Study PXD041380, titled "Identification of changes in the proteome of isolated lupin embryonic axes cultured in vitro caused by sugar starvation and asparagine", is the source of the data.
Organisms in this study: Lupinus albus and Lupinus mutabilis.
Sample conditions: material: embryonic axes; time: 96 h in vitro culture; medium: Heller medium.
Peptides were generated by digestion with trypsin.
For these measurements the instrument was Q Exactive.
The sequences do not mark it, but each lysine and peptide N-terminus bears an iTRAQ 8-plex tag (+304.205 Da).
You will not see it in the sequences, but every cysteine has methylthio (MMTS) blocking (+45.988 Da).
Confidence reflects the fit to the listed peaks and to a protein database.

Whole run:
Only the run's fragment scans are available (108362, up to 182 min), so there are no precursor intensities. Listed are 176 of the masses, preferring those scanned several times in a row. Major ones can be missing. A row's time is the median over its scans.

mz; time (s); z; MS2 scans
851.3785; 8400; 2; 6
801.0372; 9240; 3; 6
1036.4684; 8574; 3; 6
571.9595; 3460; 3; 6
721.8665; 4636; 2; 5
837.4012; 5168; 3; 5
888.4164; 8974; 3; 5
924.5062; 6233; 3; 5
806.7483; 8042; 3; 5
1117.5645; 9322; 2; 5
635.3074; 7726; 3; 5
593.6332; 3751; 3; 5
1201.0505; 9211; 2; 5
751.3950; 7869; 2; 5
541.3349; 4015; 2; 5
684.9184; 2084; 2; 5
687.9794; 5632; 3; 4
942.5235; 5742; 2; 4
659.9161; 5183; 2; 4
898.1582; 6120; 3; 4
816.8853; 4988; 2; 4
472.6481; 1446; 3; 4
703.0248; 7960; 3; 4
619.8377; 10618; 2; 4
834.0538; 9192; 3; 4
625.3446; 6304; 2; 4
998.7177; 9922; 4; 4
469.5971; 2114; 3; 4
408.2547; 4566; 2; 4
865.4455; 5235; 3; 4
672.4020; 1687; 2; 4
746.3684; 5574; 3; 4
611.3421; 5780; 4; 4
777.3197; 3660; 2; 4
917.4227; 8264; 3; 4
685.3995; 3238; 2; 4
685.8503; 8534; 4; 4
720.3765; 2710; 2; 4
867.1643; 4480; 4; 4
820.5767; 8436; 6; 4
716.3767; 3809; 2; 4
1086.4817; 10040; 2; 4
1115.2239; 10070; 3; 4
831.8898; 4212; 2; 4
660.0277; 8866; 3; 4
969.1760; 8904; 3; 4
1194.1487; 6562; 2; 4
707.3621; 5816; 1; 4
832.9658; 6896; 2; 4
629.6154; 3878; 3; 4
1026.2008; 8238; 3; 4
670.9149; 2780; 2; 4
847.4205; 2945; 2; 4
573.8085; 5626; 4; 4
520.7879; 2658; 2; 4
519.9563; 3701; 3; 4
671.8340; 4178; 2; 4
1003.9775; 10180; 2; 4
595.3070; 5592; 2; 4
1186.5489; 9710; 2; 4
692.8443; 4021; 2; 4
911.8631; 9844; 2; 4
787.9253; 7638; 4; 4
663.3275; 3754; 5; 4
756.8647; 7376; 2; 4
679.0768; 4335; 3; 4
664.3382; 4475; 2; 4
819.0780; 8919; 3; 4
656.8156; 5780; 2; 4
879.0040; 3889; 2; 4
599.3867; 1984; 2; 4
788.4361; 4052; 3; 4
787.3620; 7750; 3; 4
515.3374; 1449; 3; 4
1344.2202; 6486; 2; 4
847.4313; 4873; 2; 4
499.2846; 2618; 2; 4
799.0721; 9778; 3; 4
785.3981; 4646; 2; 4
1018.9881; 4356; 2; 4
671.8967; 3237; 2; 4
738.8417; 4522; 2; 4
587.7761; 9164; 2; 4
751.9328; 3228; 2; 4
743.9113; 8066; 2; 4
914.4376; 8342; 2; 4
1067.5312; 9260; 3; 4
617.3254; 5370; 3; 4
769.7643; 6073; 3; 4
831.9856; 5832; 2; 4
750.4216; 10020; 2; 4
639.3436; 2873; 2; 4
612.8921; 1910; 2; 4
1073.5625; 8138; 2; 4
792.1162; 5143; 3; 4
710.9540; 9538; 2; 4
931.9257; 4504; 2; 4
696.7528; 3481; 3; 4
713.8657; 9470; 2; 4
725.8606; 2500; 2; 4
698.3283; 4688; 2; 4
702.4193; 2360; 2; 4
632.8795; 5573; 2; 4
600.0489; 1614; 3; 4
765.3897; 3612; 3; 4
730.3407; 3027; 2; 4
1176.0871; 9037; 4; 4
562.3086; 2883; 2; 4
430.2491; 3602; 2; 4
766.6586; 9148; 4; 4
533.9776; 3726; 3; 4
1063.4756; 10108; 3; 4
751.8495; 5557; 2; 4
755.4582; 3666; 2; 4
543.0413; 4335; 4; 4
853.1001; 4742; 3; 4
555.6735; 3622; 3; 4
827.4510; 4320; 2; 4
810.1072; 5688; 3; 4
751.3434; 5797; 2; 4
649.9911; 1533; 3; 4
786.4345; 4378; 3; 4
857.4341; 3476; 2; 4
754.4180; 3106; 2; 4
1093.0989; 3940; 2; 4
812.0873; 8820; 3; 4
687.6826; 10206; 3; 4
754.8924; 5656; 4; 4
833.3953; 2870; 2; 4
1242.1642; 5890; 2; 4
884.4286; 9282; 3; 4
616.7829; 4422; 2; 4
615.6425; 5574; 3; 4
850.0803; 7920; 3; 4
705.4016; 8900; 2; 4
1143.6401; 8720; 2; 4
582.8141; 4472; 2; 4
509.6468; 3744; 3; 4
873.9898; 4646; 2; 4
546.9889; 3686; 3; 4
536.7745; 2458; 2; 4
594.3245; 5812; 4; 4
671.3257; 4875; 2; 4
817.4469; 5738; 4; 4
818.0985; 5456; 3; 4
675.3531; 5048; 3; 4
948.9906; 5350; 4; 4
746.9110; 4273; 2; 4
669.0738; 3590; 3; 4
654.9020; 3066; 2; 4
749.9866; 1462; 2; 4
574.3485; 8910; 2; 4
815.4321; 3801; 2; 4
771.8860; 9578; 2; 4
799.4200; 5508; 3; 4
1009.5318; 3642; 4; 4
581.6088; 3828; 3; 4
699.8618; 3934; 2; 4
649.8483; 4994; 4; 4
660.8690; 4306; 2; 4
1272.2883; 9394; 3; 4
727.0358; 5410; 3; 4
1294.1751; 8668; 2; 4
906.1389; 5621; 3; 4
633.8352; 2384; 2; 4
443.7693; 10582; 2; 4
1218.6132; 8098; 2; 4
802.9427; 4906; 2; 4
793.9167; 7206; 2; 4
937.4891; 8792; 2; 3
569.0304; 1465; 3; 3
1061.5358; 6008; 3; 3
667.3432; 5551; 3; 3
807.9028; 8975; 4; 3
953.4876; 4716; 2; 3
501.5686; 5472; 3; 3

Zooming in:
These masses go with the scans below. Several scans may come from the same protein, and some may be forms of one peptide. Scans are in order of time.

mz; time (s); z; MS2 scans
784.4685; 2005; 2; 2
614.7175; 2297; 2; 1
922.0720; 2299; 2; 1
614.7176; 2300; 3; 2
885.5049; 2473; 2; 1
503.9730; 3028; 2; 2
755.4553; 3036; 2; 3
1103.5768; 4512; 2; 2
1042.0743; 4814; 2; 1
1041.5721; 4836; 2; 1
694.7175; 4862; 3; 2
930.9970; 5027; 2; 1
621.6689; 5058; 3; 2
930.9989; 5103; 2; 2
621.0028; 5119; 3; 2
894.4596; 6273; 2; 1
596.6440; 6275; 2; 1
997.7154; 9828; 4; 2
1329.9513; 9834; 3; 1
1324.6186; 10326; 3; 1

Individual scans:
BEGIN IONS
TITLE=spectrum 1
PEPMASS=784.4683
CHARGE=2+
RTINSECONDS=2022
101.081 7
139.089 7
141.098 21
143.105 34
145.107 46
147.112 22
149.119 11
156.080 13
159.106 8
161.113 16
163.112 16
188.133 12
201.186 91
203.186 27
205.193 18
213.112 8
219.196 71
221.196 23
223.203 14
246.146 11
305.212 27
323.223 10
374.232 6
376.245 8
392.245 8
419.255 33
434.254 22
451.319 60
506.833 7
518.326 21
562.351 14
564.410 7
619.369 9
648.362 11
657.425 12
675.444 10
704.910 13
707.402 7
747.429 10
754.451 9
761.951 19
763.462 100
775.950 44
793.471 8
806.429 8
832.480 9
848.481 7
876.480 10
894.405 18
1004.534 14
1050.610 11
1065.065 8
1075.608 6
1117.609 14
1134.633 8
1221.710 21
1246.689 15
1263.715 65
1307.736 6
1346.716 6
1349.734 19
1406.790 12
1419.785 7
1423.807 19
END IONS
Peak labels:
| m/z | ion |
|---|---|
| 451.319 | y_1 +K |
| 564.410 | y_2 +L |
| 1050.610 | y_6 |
| 419.255 | b_1 +N |
| 518.326 | b_2 +V |
| 619.369 | b_3 +T |
| 747.429 | b_4 +Q |
| 876.480 | b_5 +E |
| 1004.534 | b_6 +Q |
| 1117.609 | b_7 +L |
| 675.444 | y_3-NH3 |
| 848.481 | a_5 |
| 775.950 | p-NH3++ |
| 305.212 | intact tag |
Best match: NVTQEQLK
Conf.: almost certain

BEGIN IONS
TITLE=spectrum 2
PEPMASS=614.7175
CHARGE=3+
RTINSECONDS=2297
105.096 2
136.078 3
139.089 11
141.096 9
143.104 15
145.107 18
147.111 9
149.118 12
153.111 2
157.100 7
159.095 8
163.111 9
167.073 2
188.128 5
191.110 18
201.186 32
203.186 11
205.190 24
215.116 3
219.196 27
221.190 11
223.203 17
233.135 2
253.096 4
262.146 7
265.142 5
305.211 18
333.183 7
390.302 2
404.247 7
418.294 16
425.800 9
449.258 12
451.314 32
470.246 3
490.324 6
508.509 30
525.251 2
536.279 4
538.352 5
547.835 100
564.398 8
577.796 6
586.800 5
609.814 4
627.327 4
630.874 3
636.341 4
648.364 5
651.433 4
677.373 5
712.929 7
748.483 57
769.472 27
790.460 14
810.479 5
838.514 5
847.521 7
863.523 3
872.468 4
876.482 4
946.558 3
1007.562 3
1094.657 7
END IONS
Peak labels:
| m/z | ion |
|---|---|
| 451.314 | y_1 +K |
| 564.398 | y_2 +L |
| 651.433 | y_3 +S |
| 748.483 | y_4 +P |
| 863.523 | y_5 +D |
| 712.929 | y_7++ +KE |
| 418.294 | b_1 +I |
| 425.800 | b_2++ +K |
| 490.324 | b_3++ +E |
| 1094.657 | b_4 +D |
| 547.835 | b_4++ |
| 630.874 | b_6-H2O++ |
| 390.302 | a_1 |
| 677.373 | int KED |
| 305.211 | intact tag |
Best match: IKEDPSLK
Conf.: almost certain

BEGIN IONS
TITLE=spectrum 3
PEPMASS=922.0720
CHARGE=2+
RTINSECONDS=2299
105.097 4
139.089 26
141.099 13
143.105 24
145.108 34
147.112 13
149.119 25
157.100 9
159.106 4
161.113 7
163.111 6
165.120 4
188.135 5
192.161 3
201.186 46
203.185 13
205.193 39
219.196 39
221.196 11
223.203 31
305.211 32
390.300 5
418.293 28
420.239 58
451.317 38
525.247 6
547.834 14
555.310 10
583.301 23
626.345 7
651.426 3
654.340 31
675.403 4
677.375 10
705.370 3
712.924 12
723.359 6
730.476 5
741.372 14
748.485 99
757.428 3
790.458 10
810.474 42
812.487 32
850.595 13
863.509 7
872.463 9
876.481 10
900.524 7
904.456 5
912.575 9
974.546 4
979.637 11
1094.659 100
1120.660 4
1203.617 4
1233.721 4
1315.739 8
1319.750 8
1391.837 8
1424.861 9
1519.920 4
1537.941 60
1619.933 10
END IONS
Peak labels:
| m/z | ion |
|---|---|
| 451.317 | y_1 +K |
| 651.426 | y_3 +SL |
| 748.485 | y_4 +P |
| 863.509 | y_5 +D |
| 1424.861 | y_7 +KE |
| 712.924 | y_7++ |
| 418.293 | b_1 +I |
| 850.595 | b_2 +K |
| 979.637 | b_3 +E |
| 1094.659 | b_4 +D |
| 547.834 | b_4++ |
| 1391.837 | b_7 +PSL |
| 730.476 | y_4-H2O |
| 974.546 | y_6-H2O |
| 390.300 | a_1 |
| 912.575 | p-H2O++ |
| 677.375 | int KED |
| 305.211 | intact tag |
Best match: IKEDPSLK as its M+1 isotope
Conf.: almost certain

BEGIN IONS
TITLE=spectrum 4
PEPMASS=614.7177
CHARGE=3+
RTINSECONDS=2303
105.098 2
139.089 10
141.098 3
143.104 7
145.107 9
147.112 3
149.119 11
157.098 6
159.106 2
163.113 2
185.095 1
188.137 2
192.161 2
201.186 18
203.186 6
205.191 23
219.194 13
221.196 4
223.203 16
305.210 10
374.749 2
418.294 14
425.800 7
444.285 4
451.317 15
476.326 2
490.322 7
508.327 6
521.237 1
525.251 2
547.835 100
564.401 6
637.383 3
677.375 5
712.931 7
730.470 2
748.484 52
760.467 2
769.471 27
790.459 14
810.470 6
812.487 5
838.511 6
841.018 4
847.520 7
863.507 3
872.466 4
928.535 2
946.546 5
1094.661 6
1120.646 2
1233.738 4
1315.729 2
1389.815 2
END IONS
Same precursor as scan 2 and at about the same time. Recurring here: scan 2's b_3++, b_4, b_4++, y_1, y_2, y_4, y_5 and y_7++.
Peak labels:
| m/z | ion |
|---|---|
| 451.317 | y_1 +K |
| 564.401 | y_2 +L |
| 748.484 | y_4 +PS |
| 374.749 | y_4++ |
| 863.507 | y_5 +D |
| 712.931 | y_7++ +KE |
| 418.294 | b_1 +I |
| 425.800 | b_2++ +K |
| 490.322 | b_3++ +E |
| 1094.661 | b_4 +D |
| 547.835 | b_4++ |
| 730.470 | y_4-H2O |
| 677.375 | int KED |
| 305.210 | intact tag |
Best match: IKEDPSLK
Conf.: almost certain

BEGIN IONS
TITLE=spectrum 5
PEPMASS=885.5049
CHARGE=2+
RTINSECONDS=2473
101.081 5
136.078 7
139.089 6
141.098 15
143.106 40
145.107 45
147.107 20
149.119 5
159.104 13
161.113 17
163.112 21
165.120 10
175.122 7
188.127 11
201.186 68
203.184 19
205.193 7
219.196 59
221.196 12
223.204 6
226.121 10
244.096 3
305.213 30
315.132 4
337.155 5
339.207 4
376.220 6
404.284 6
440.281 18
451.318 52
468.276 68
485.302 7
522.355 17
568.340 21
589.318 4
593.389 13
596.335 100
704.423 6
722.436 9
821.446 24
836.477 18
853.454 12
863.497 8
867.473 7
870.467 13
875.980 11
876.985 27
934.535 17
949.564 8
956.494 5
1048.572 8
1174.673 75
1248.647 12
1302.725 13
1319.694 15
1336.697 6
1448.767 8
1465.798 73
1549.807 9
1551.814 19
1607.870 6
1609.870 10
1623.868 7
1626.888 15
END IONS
Peak labels:
| m/z | ion |
|---|---|
| 451.318 | y_1 +K |
| 522.355 | y_2 +A |
| 593.389 | y_3 +A |
| 722.436 | y_4 +E |
| 836.477 | y_5 +N |
| 949.564 | y_6 +I |
| 1174.673 | y_8 +PQ |
| 1302.725 | y_9 +Q |
| 468.276 | b_1 +Y |
| 596.335 | b_2 +Q |
| 821.446 | b_4 +PQ |
| 934.535 | b_5 +I |
| 1048.572 | b_6 +N |
| 1248.647 | b_8 +EA |
| 1319.694 | b_9 +A |
| 704.423 | y_4-H2O |
| 440.281 | a_1 |
| 568.340 | a_2 |
| 876.985 | p-NH3++ |
| 315.132 | int NEA |
| 136.078 | Imm-Y |
| 305.213 | intact tag |
Best match: YQPQINEAAK
Conf.: almost certain

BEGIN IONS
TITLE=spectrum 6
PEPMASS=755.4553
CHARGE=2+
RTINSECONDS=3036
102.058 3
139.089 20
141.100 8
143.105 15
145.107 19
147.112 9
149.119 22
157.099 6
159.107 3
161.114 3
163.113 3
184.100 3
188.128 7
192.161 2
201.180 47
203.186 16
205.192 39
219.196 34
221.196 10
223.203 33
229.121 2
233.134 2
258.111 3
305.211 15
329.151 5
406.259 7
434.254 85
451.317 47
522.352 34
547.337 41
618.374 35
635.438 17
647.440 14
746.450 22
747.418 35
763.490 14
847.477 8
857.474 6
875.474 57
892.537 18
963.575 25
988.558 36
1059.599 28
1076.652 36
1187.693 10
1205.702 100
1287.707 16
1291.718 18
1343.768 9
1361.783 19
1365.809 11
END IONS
Peak labels:
| m/z | ion |
|---|---|
| 451.317 | y_1 +K |
| 522.352 | y_2 +A |
| 635.438 | y_3 +I |
| 763.490 | y_4 +Q |
| 892.537 | y_5 +E |
| 963.575 | y_6 +A |
| 1076.652 | y_7 +L |
| 434.254 | b_1 +E |
| 547.337 | b_2 +L |
| 618.374 | b_3 +A |
| 747.418 | b_4 +E |
| 875.474 | b_5 +Q |
| 988.558 | b_6 +I |
| 1059.599 | b_7 +A |
| 406.259 | a_1 |
| 847.477 | a_5 |
| 746.450 | p-H2O++ |
| 305.211 | intact tag |
Best match: ELAEQIAK
Conf.: almost certain

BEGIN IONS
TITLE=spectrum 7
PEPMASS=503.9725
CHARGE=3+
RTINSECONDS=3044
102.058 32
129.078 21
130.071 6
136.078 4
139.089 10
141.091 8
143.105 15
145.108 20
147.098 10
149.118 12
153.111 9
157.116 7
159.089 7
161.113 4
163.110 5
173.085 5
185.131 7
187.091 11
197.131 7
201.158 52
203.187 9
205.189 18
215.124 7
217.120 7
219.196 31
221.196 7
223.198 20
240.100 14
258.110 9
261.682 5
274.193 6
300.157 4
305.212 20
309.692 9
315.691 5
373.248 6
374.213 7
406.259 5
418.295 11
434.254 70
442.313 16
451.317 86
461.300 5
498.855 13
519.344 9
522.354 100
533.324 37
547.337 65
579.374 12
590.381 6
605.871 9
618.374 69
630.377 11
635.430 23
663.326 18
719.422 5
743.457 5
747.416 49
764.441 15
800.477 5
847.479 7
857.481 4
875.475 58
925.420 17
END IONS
The same neutral mass as scan 6, in a different charge state and at about the same time. The peaks in common include that scan's b_1, b_2, b_3, b_4, b_5, y_1 and y_2.
Peak labels:
| m/z | ion |
|---|---|
| 451.317 | y_1 +K |
| 522.354 | y_2 +A |
| 261.682 | y_2++ |
| 434.254 | b_1 +E |
| 547.337 | b_2 +L |
| 618.374 | b_3 +A |
| 747.416 | b_4 +E |
| 875.475 | b_5 +Q |
| 406.259 | a_1 |
| 519.344 | a_2 |
| 590.381 | a_3 |
| 719.422 | a_4 |
| 847.479 | a_5 |
| 258.110 | int EQ |
| 305.212 | intact tag |
Best match: ELAEQIAK
Conf.: almost certain

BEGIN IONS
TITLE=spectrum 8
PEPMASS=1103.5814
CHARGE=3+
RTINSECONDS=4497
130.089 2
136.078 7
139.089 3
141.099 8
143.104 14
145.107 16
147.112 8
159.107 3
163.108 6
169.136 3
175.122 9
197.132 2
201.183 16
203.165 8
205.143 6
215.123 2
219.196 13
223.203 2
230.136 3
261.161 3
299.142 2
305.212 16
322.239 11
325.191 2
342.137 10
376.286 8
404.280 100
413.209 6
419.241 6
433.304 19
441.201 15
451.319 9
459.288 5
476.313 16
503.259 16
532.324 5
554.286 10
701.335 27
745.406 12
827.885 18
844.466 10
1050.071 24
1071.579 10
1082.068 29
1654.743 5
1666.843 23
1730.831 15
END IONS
Peak labels: none
Best match: no peptide assigned

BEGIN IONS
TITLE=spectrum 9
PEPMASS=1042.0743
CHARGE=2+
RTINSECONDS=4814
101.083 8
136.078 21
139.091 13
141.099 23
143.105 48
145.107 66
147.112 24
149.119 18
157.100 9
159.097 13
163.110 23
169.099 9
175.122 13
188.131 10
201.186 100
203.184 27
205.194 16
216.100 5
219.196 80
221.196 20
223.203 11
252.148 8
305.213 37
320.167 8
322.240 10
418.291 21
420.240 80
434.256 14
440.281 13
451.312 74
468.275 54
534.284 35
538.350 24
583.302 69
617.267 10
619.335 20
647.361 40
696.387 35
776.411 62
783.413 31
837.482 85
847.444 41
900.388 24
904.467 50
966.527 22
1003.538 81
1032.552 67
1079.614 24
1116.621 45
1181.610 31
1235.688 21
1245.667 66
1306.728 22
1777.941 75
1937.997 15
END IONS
Peak labels:
| m/z | ion |
|---|---|
| 451.312 | y_1 +K |
| 538.350 | y_2 +S |
| 837.482 | y_5 +PAM |
| 966.527 | y_6 +E |
| 1079.614 | y_7 +I |
| 1235.688 | y_9 +GV |
| 1306.728 | y_10 +A |
| 420.240 | b_1 +D |
| 534.284 | b_2 +N |
| 647.361 | b_3 +L |
| 776.411 | b_4 +E |
| 847.444 | b_5 +A |
| 904.467 | b_6 +G |
| 1003.538 | b_7 +V |
| 1116.621 | b_8 +I |
| 1245.667 | b_9 +E |
| 305.213 | intact tag |
Best match: DNLEAGVIEPAMSK as its M+1 isotope
Conf.: almost certain

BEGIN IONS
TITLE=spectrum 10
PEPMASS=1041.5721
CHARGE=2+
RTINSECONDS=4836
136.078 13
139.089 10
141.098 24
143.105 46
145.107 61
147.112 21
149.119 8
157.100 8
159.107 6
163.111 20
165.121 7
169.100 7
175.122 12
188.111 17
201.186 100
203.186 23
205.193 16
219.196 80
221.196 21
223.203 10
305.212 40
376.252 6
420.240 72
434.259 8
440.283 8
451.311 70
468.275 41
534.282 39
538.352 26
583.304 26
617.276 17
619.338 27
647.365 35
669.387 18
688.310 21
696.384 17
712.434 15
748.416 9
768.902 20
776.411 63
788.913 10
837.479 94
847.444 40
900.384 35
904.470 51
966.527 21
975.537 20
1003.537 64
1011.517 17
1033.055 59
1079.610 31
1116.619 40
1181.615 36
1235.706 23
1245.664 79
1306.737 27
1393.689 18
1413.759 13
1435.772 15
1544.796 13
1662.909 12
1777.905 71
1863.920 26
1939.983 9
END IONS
Peak labels:
| m/z | ion |
|---|---|
| 451.311 | y_1 +K |
| 538.352 | y_2 +S |
| 669.387 | y_3 +M |
| 837.479 | y_5 +PA |
| 966.527 | y_6 +E |
| 1079.610 | y_7 +I |
| 1235.706 | y_9 +GV |
| 1306.737 | y_10 +A |
| 1435.772 | y_11 +E |
| 1662.909 | y_13 +NL |
| 420.240 | b_1 +D |
| 534.282 | b_2 +N |
| 647.365 | b_3 +L |
| 776.411 | b_4 +E |
| 847.444 | b_5 +A |
| 904.470 | b_6 +G |
| 1003.537 | b_7 +V |
| 1116.619 | b_8 +I |
| 1245.664 | b_9 +E |
| 1413.759 | b_11 +PA |
| 1544.796 | b_12 +M |
| 748.416 | a_4 |
| 975.537 | a_7 |
| 1033.055 | p-NH3++ |
| 305.212 | intact tag |
Best match: DNLEAGVIEPAMSK
Conf.: almost certain

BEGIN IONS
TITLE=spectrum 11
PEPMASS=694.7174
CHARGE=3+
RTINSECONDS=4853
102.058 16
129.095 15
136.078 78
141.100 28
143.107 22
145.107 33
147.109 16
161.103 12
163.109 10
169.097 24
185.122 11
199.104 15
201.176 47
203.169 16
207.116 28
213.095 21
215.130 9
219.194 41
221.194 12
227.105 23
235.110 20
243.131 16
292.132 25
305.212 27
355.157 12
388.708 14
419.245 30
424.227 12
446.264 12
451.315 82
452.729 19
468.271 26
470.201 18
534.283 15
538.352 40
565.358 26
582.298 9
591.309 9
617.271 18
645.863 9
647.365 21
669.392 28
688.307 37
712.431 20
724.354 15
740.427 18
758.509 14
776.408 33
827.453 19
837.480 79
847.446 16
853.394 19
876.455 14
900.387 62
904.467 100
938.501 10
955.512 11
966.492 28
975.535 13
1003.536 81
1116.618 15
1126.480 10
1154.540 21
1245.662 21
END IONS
The same neutral mass as scan 10, in a different charge state and at about the same time. Shared peaks include scan 10's b_6, b_7, b_8, b_9, y_1, y_2, y_3 and y_5.
Peak labels:
| m/z | ion |
|---|---|
| 451.315 | y_1 +K |
| 538.352 | y_2 +S |
| 669.392 | y_3 +M |
| 740.427 | y_4 +A |
| 837.480 | y_5 +P |
| 419.245 | y_5++ |
| 534.283 | b_2 +DN |
| 647.365 | b_3 +L |
| 776.408 | b_4 +E |
| 847.446 | b_5 +A |
| 904.467 | b_6 +G |
| 1003.536 | b_7 +V |
| 1116.618 | b_8 +I |
| 1245.662 | b_9 +E |
| 975.535 | a_7 |
| 305.212 | intact tag |
Best match: DNLEAGVIEPAMSK
Conf.: almost certain

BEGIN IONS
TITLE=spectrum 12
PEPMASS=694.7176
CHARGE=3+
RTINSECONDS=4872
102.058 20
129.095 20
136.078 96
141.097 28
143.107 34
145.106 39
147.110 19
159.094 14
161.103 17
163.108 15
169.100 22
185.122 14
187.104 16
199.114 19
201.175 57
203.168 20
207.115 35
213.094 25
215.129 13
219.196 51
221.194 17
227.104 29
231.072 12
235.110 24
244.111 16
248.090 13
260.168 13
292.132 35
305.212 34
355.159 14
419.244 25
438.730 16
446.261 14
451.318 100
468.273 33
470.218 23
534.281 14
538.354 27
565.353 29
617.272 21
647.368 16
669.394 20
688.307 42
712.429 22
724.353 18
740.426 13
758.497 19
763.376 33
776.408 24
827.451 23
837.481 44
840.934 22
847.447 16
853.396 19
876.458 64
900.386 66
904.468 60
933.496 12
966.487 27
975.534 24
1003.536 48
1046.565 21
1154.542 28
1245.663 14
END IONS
The same precursor as scan 11 and at about the same time. Shared peaks include that scan's b_7, b_9, y_1, y_2, y_3, y_4, y_5 and y_5++.
Peak labels:
| m/z | ion |
|---|---|
| 451.318 | y_1 +K |
| 538.354 | y_2 +S |
| 669.394 | y_3 +M |
| 740.426 | y_4 +A |
| 837.481 | y_5 +P |
| 419.244 | y_5++ |
| 534.281 | b_2 +DN |
| 647.368 | b_3 +L |
| 776.408 | b_4 +E |
| 847.447 | b_5 +A |
| 904.468 | b_6 +G |
| 1003.536 | b_7 +V |
| 1245.663 | b_9 +IE |
| 305.212 | intact tag |
Best match: DNLEAGVIEPAMSK
Conf.: almost certain

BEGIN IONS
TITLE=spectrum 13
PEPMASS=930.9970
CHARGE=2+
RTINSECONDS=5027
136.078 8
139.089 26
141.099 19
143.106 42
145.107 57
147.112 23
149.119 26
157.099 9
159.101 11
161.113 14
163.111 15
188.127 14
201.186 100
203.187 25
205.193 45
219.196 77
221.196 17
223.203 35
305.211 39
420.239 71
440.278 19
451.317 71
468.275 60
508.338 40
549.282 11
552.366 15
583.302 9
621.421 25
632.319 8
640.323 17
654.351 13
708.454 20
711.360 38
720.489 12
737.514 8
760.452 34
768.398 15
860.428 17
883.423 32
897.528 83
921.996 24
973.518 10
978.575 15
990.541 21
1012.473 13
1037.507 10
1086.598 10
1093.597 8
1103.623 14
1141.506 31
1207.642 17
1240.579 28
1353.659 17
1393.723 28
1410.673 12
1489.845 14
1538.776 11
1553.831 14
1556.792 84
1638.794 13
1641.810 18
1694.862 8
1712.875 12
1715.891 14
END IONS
Peak labels:
| m/z | ion |
|---|---|
| 451.317 | y_1 +K |
| 508.338 | y_2 +G |
| 621.421 | y_3 +L |
| 720.489 | y_4 +V |
| 978.575 | y_6 +EE |
| 1093.597 | y_7 +D |
| 1207.642 | y_8 +N |
| 1393.723 | y_9 +W |
| 468.275 | b_1 +Y |
| 654.351 | b_2 +W |
| 768.398 | b_3 +N |
| 883.423 | b_4 +D |
| 1012.473 | b_5 +E |
| 1141.506 | b_6 +E |
| 1240.579 | b_7 +V |
| 1353.659 | b_8 +L |
| 1410.673 | b_9 +G |
| 440.278 | a_1 |
| 921.996 | p-H2O++ |
| 305.211 | intact tag |
Best match: YWNDEEVLGK
Conf.: almost certain

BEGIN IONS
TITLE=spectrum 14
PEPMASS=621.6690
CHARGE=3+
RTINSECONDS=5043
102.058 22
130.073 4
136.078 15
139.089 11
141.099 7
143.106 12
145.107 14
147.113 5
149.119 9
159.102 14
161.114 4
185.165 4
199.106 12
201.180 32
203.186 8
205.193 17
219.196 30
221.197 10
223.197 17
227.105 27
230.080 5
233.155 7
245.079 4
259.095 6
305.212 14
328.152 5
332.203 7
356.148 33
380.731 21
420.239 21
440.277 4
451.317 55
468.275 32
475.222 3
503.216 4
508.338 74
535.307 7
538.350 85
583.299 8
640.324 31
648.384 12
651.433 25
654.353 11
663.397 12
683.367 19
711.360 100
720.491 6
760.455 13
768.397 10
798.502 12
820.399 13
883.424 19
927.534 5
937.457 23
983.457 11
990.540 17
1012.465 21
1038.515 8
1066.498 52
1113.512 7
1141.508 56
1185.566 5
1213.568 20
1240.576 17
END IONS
Peak labels:
| m/z | ion |
|---|---|
| 451.317 | y_1 +K |
| 508.338 | y_2 +G |
| 720.491 | y_4 +VL |
| 468.275 | b_1 +Y |
| 654.353 | b_2 +W |
| 768.397 | b_3 +N |
| 883.424 | b_4 +D |
| 1012.465 | b_5 +E |
| 1141.508 | b_6 +E |
| 1240.576 | b_7 +V |
| 440.277 | a_1 |
| 1113.512 | a_6 |
| 305.212 | intact tag |
Best match: YWNDEEVLGK as its M+2 isotope
Conf.: almost certain

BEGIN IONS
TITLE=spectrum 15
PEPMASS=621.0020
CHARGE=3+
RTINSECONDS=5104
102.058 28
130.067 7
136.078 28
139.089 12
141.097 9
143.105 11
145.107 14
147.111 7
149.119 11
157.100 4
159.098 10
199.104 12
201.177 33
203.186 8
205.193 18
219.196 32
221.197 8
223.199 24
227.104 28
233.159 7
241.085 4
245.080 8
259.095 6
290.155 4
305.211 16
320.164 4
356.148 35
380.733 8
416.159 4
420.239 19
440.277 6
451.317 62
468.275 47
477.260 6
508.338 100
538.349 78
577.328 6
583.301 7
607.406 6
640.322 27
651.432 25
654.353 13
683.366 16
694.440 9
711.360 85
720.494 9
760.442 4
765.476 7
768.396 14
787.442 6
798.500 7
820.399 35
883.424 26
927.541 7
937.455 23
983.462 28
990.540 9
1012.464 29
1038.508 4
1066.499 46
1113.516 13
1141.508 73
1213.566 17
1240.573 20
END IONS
Same neutral mass as scan 13, in a different charge state. The peaks in common include scan 13's b_3, b_4, b_5, b_6, b_7, y_1, y_2 and y_4.
Peak labels:
| m/z | ion |
|---|---|
| 451.317 | y_1 +K |
| 508.338 | y_2 +G |
| 720.494 | y_4 +VL |
| 468.275 | b_1 +Y |
| 654.353 | b_2 +W |
| 768.396 | b_3 +N |
| 883.424 | b_4 +D |
| 1012.464 | b_5 +E |
| 1141.508 | b_6 +E |
| 1240.573 | b_7 +V |
| 440.277 | a_1 |
| 1113.516 | a_6 |
| 416.159 | int WND |
| 305.211 | intact tag |
Best match: YWNDEEVLGK
Conf.: almost certain

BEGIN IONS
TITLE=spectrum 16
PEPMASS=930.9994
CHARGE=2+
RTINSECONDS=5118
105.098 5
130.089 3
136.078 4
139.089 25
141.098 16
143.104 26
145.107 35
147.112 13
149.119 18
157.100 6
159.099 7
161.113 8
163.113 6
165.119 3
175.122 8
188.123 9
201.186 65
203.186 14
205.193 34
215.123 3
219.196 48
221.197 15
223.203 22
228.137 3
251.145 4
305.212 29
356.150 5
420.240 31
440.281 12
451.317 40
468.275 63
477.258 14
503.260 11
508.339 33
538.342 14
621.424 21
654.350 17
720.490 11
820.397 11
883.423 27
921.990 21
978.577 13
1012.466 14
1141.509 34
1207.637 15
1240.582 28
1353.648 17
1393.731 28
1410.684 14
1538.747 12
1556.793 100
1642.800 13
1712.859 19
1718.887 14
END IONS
The same neutral mass as scan 15, in a different charge state and at about the same time. Shared peaks include scan 15's b_2, b_4, b_5, b_6, b_7, y_1, y_2 and y_4.
Peak labels:
| m/z | ion |
|---|---|
| 451.317 | y_1 +K |
| 508.339 | y_2 +G |
| 621.424 | y_3 +L |
| 720.490 | y_4 +V |
| 978.577 | y_6 +EE |
| 1207.637 | y_8 +ND |
| 1393.731 | y_9 +W |
| 468.275 | b_1 +Y |
| 654.350 | b_2 +W |
| 883.423 | b_4 +ND |
| 1012.466 | b_5 +E |
| 1141.509 | b_6 +E |
| 1240.582 | b_7 +V |
| 1353.648 | b_8 +L |
| 1410.684 | b_9 +G |
| 440.281 | a_1 |
| 921.990 | p-H2O++ |
| 136.078 | Imm-Y |
| 305.212 | intact tag |
Best match: YWNDEEVLGK
Conf.: almost certain

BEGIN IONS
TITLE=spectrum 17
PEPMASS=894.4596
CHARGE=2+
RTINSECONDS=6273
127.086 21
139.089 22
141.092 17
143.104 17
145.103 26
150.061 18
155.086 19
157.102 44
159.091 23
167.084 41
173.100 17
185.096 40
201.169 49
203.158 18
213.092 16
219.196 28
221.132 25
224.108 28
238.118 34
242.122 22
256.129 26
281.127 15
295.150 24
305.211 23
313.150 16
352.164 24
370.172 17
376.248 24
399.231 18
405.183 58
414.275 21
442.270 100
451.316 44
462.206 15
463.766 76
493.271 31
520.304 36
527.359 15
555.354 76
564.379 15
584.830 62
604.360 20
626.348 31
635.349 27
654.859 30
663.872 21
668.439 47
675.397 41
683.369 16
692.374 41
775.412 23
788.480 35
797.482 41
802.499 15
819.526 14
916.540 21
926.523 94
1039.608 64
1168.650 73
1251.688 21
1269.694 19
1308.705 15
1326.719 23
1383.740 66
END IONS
Peak labels:
| m/z | ion |
|---|---|
| 150.061 | y_1 +M |
| 405.183 | y_4 +PSA |
| 462.206 | y_5 +G |
| 442.270 | b_1 +H |
| 555.354 | b_2 +I |
| 668.439 | b_3 +L |
| 797.482 | b_4 +E |
| 926.523 | b_5 +E |
| 1039.608 | b_6 +I |
| 1168.650 | b_7 +E |
| 584.830 | b_7++ |
| 1269.694 | b_8 +T |
| 635.349 | b_8++ |
| 1326.719 | b_9 +G |
| 1383.740 | b_10 +G |
| 692.374 | b_10++ |
| 1251.688 | b_8-H2O |
| 626.348 | b_8-H2O++ |
| 1308.705 | b_9-H2O |
| 654.859 | b_9-H2O++ |
| 683.369 | b_10-H2O++ |
| 775.412 | b_12-H2O++ |
| 414.275 | a_1 |
| 527.359 | a_2 |
| 238.118 | int PSA-H2O |
| 256.129 | int PSA |
| 313.150 | int TGGP |
| 305.211 | intact tag |
Best match: HILEEIETGGPSAM
Conf.: almost certain

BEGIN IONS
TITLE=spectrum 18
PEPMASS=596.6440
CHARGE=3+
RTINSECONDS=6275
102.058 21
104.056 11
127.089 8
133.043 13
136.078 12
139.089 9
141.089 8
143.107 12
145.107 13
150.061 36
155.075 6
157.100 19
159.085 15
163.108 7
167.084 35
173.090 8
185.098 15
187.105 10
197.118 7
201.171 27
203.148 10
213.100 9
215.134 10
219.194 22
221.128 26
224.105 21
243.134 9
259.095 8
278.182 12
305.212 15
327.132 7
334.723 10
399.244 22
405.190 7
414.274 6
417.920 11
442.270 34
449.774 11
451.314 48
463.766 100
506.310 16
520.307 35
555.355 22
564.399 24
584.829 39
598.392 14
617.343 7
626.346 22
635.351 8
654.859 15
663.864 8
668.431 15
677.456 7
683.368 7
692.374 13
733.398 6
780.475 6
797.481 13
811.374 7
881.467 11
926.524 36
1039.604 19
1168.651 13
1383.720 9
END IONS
Same neutral mass as scan 17, in a different charge state and at about the same time. Recurring here: scan 17's b_2, b_4, b_5, b_6, b_7, b_7++, b_8++ and b_10++.
Peak labels:
| m/z | ion |
|---|---|
| 442.270 | b_1 +H |
| 555.355 | b_2 +I |
| 278.182 | b_2++ |
| 334.723 | b_3++ +L |
| 797.481 | b_4 +E |
| 399.244 | b_4++ |
| 926.524 | b_5 +E |
| 463.766 | b_5++ |
| 1039.604 | b_6 +I |
| 520.307 | b_6++ |
| 1168.651 | b_7 +E |
| 584.829 | b_7++ |
| 635.351 | b_8++ +T |
| 663.864 | b_9++ +G |
| 692.374 | b_10++ +G |
| 626.346 | b_8-H2O++ |
| 654.859 | b_9-H2O++ |
| 683.368 | b_10-H2O++ |
| 414.274 | a_1 |
| 243.134 | int LE |
| 305.212 | intact tag |
Best match: HILEEIETGGPSAM
Conf.: almost certain

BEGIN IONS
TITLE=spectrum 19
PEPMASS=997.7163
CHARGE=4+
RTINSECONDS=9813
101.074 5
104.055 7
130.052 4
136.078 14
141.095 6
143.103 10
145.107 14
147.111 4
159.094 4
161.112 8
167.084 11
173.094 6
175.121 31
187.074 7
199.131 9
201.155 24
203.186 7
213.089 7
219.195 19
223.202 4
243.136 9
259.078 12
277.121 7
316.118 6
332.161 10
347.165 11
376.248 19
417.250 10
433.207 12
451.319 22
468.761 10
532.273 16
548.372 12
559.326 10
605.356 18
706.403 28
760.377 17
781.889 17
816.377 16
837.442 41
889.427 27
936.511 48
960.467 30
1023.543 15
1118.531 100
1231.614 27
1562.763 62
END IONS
Peak labels:
| m/z | ion |
|---|---|
| 175.121 | y_1 +R |
| 433.207 | y_3 +EE |
| 532.273 | y_4 +V |
| 760.377 | y_6 +EV |
| 889.427 | y_7 +E |
| 960.467 | y_8 +A |
| 1118.531 | y_10 +GT |
| 1231.614 | y_11 +L |
| 1562.763 | y_14 +PSF |
| 781.889 | y_14++ |
| 376.248 | b_1 +A |
| 605.356 | b_4 +TGA |
| 706.403 | b_5 +T |
| 837.442 | b_6 +M |
| 936.511 | b_7 +V |
| 1023.543 | b_8 +S |
| 332.161 | int TMV |
| 104.055 | Imm-M |
Best match: ATGATMVSTFADM(+15.99)EGEETFEPSFLGTAEEVVEER
Conf.: highly likely

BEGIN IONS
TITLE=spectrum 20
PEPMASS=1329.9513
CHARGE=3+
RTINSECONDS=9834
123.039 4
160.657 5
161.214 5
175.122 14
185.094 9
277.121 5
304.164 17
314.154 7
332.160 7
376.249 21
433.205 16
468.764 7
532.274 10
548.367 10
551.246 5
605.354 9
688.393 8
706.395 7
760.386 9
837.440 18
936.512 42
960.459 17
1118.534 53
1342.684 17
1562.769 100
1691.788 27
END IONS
Same neutral mass as scan 19, in a different charge state and at about the same time. Recurring here: that scan's b_7, y_1, y_3, y_4, y_6, y_8, y_10 and y_14.
Peak labels:
| m/z | ion |
|---|---|
| 175.122 | y_1 +R |
| 304.164 | y_2 +E |
| 433.205 | y_3 +E |
| 532.274 | y_4 +V |
| 760.386 | y_6 +EV |
| 960.459 | y_8 +AE |
| 1118.534 | y_10 +GT |
| 1562.769 | y_14 |
| 1691.788 | y_15 +E |
| 376.249 | b_1 +A |
| 605.354 | b_4 +TGA |
| 706.395 | b_5 +T |
| 837.440 | b_6 +M |
| 936.512 | b_7 +V |
| 1342.684 | b_11 |
| 551.246 | y_10-NH3++ |
| 688.393 | b_5-H2O |
| 332.160 | int PSF |
Best match: ATGATMVSTFADM(+15.99)EGEETFEPSFLGTAEEVVEER
Conf.: highly likely

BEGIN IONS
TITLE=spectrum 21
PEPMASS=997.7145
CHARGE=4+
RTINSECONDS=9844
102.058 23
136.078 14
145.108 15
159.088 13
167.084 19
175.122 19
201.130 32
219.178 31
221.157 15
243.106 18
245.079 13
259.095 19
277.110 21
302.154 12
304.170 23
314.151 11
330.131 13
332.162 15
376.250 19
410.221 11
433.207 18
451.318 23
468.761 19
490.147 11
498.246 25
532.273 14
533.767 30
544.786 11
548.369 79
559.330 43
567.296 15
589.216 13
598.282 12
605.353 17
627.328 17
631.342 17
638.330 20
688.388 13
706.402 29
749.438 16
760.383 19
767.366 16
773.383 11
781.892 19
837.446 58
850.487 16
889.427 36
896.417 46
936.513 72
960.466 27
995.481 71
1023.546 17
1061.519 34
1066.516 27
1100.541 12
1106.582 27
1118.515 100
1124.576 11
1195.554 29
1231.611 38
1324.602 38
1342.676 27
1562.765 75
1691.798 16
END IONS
Same neutral mass as scan 20, at another charge and at about the same time. Recurring here: scan 20's y_1, y_3, y_4, y_6, y_8, y_10, y_14 and y_15.
Peak labels:
| m/z | ion |
|---|---|
| 175.122 | y_1 +R |
| 433.207 | y_3 +EE |
| 532.273 | y_4 +V |
| 631.342 | y_5 +V |
| 760.383 | y_6 +E |
| 889.427 | y_7 +E |
| 960.466 | y_8 +A |
| 1061.519 | y_9 +T |
| 1118.515 | y_10 +G |
| 1231.611 | y_11 +L |
| 1562.765 | y_14 +PSF |
| 781.892 | y_14++ |
| 1691.798 | y_15 +E |
| 376.250 | b_1 +A |
| 605.353 | b_4 +TGA |
| 706.402 | b_5 +T |
| 837.446 | b_6 +M |
| 936.513 | b_7 +V |
| 1023.546 | b_8 +S |
| 1124.576 | b_9 +T |
| 1342.676 | b_11 +FA |
| 1100.541 | y_10-H2O |
| 773.383 | y_14-NH3++ |
| 688.388 | b_5-H2O |
| 1106.582 | b_9-H2O |
| 259.095 | int EE |
| 314.151 | int TMV-H2O |
| 330.131 | int AEE |
| 332.162 | int TMV |
Best match: ATGATMVSTFADM(+15.99)EGEETFEPSFLGTAEEVVEER
Conf.: almost certain

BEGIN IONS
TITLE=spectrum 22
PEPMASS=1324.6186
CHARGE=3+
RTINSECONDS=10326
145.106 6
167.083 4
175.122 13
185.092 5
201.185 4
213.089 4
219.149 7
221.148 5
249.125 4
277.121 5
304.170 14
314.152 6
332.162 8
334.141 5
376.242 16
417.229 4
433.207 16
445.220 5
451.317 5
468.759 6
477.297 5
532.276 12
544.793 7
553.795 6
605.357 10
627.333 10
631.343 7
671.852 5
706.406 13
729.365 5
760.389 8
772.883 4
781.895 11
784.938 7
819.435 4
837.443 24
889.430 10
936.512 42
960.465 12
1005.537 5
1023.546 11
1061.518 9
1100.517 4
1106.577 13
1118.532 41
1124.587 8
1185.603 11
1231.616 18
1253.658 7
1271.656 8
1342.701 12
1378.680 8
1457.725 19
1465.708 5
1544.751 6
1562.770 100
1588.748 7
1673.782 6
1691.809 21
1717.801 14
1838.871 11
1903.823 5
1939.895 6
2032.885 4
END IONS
Relative to scan 21, the neutral mass is about 15.99 Da lighter. Recurring here: scan 21's y_7, y_8, y_9, y_10, y_11, y_14, y_14++ and y_15.
Peak labels:
| m/z | ion |
|---|---|
| 175.122 | y_1 +R |
| 433.207 | y_3 +EE |
| 532.276 | y_4 +V |
| 631.343 | y_5 +V |
| 760.389 | y_6 +E |
| 889.430 | y_7 +E |
| 445.220 | y_7++ |
| 960.465 | y_8 +A |
| 1061.518 | y_9 +T |
| 1118.532 | y_10 +G |
| 1231.616 | y_11 +L |
| 1378.680 | y_12 +F |
| 1465.708 | y_13 +S |
| 1562.770 | y_14 +P |
| 781.895 | y_14++ |
| 1691.809 | y_15 +E |
| 1838.871 | y_16 +F |
| 1939.895 | y_17 +T |
| 477.297 | b_2 +AT |
| 605.357 | b_4 +GA |
| 706.406 | b_5 +T |
| 837.443 | b_6 +M |
| 936.512 | b_7 +V |
| 1023.546 | b_8 +S |
| 1124.587 | b_9 +T |
| 1271.656 | b_10 +F |
| 1342.701 | b_11 +A |
| 1457.725 | b_12 +D |
| 1588.748 | b_13 +M |
| 1717.801 | b_14 +E |
| 2032.885 | b_17 +GEE |
| 1100.517 | y_10-H2O |
| 1544.751 | y_14-H2O |
| 772.883 | y_14-H2O++ |
| 1673.782 | y_15-H2O |
| 819.435 | b_6-H2O |
| 1005.537 | b_8-H2O |
| 1106.577 | b_9-H2O |
| 1253.658 | b_10-H2O |
| 167.083 | int PS-H2O |
| 185.092 | int PS |
| 249.125 | int TF |
| 314.152 | int TMV-H2O |
| 332.162 | int TMV |
| 334.141 | int FAD |
Best match: ATGATMVSTFADMEGEETFEPSFLGTAEEVVEER
Conf.: almost certain

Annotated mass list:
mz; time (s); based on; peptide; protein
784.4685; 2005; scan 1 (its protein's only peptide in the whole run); NVTQEQLK; Putative RNA recognition motif domain-containing protein (A0A6A4R3N8) (rests on one peptide)
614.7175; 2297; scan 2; IKEDPSLK; Putative ankyrin repeat-containing domain-containing protein (A0A6A4P8K4)
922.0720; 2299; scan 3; IKEDPSLK as its M+1 isotope; Putative ankyrin repeat-containing domain-containing protein (A0A6A4P8K4)
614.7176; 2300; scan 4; IKEDPSLK; Putative ankyrin repeat-containing domain-containing protein (A0A6A4P8K4)
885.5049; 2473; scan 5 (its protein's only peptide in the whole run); YQPQINEAAK; Putative transcription factor HSF-type-DNA-binding family (A0A6A4QJ73) (rests on one peptide)
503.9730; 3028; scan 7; ELAEQIAK; Putative ankyrin repeat-containing domain-containing protein (A0A6A4P8K4)
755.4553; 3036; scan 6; ELAEQIAK; Putative ankyrin repeat-containing domain-containing protein (A0A6A4P8K4)
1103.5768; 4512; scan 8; unassigned; -
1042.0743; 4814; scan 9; DNLEAGVIEPAMSK as its M+1 isotope; T-complex protein 1 subunit alpha (A0A6A5NJ52)
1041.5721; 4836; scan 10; DNLEAGVIEPAMSK; T-complex protein 1 subunit alpha (A0A6A5NJ52)
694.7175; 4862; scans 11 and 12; DNLEAGVIEPAMSK; T-complex protein 1 subunit alpha (A0A6A5NJ52)
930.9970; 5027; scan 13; YWNDEEVLGK; Putative ankyrin repeat-containing domain-containing protein (A0A6A4P8K4)
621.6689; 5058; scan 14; YWNDEEVLGK as its M+2 isotope; Putative ankyrin repeat-containing domain-containing protein (A0A6A4P8K4)
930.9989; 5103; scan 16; YWNDEEVLGK; Putative ankyrin repeat-containing domain-containing protein (A0A6A4P8K4)
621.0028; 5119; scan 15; YWNDEEVLGK; Putative ankyrin repeat-containing domain-containing protein (A0A6A4P8K4)
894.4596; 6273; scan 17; HILEEIETGGPSAM; Putative ankyrin repeat-containing domain-containing protein (A0A6A4P8K4)
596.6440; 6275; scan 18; HILEEIETGGPSAM; Putative ankyrin repeat-containing domain-containing protein (A0A6A4P8K4)
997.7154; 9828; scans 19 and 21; ATGATMVSTFADM(+15.99)EGEETFEPSFLGTAEEVVEER; T-complex protein 1 subunit alpha (A0A6A5NJ52)
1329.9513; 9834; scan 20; ATGATMVSTFADM(+15.99)EGEETFEPSFLGTAEEVVEER; T-complex protein 1 subunit alpha (A0A6A5NJ52)
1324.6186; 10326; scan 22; ATGATMVSTFADMEGEETFEPSFLGTAEEVVEER; T-complex protein 1 subunit alpha (A0A6A5NJ52)

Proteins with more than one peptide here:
- Scans 2, 3, 4, 6, 7, 13, 14, 15, 16, 17 and 18: 4 peptides of Putative ankyrin repeat-containing domain-containing protein (Lalb_Chr15g0079841, A0A6A4P8K4, Lupinus albus). These scans cover residues 56-63, 173-194 and 197-206 of its 285 residues.
- Scans 9, 10, 11, 12, 19, 20, 21 and 22: 2 peptides of T-complex protein 1 subunit alpha (Lalb_Chr13g0295521, A0A6A5NJ52, Lupinus albus). These scans cover residues 320-353 and 495-508 of its 540 residues.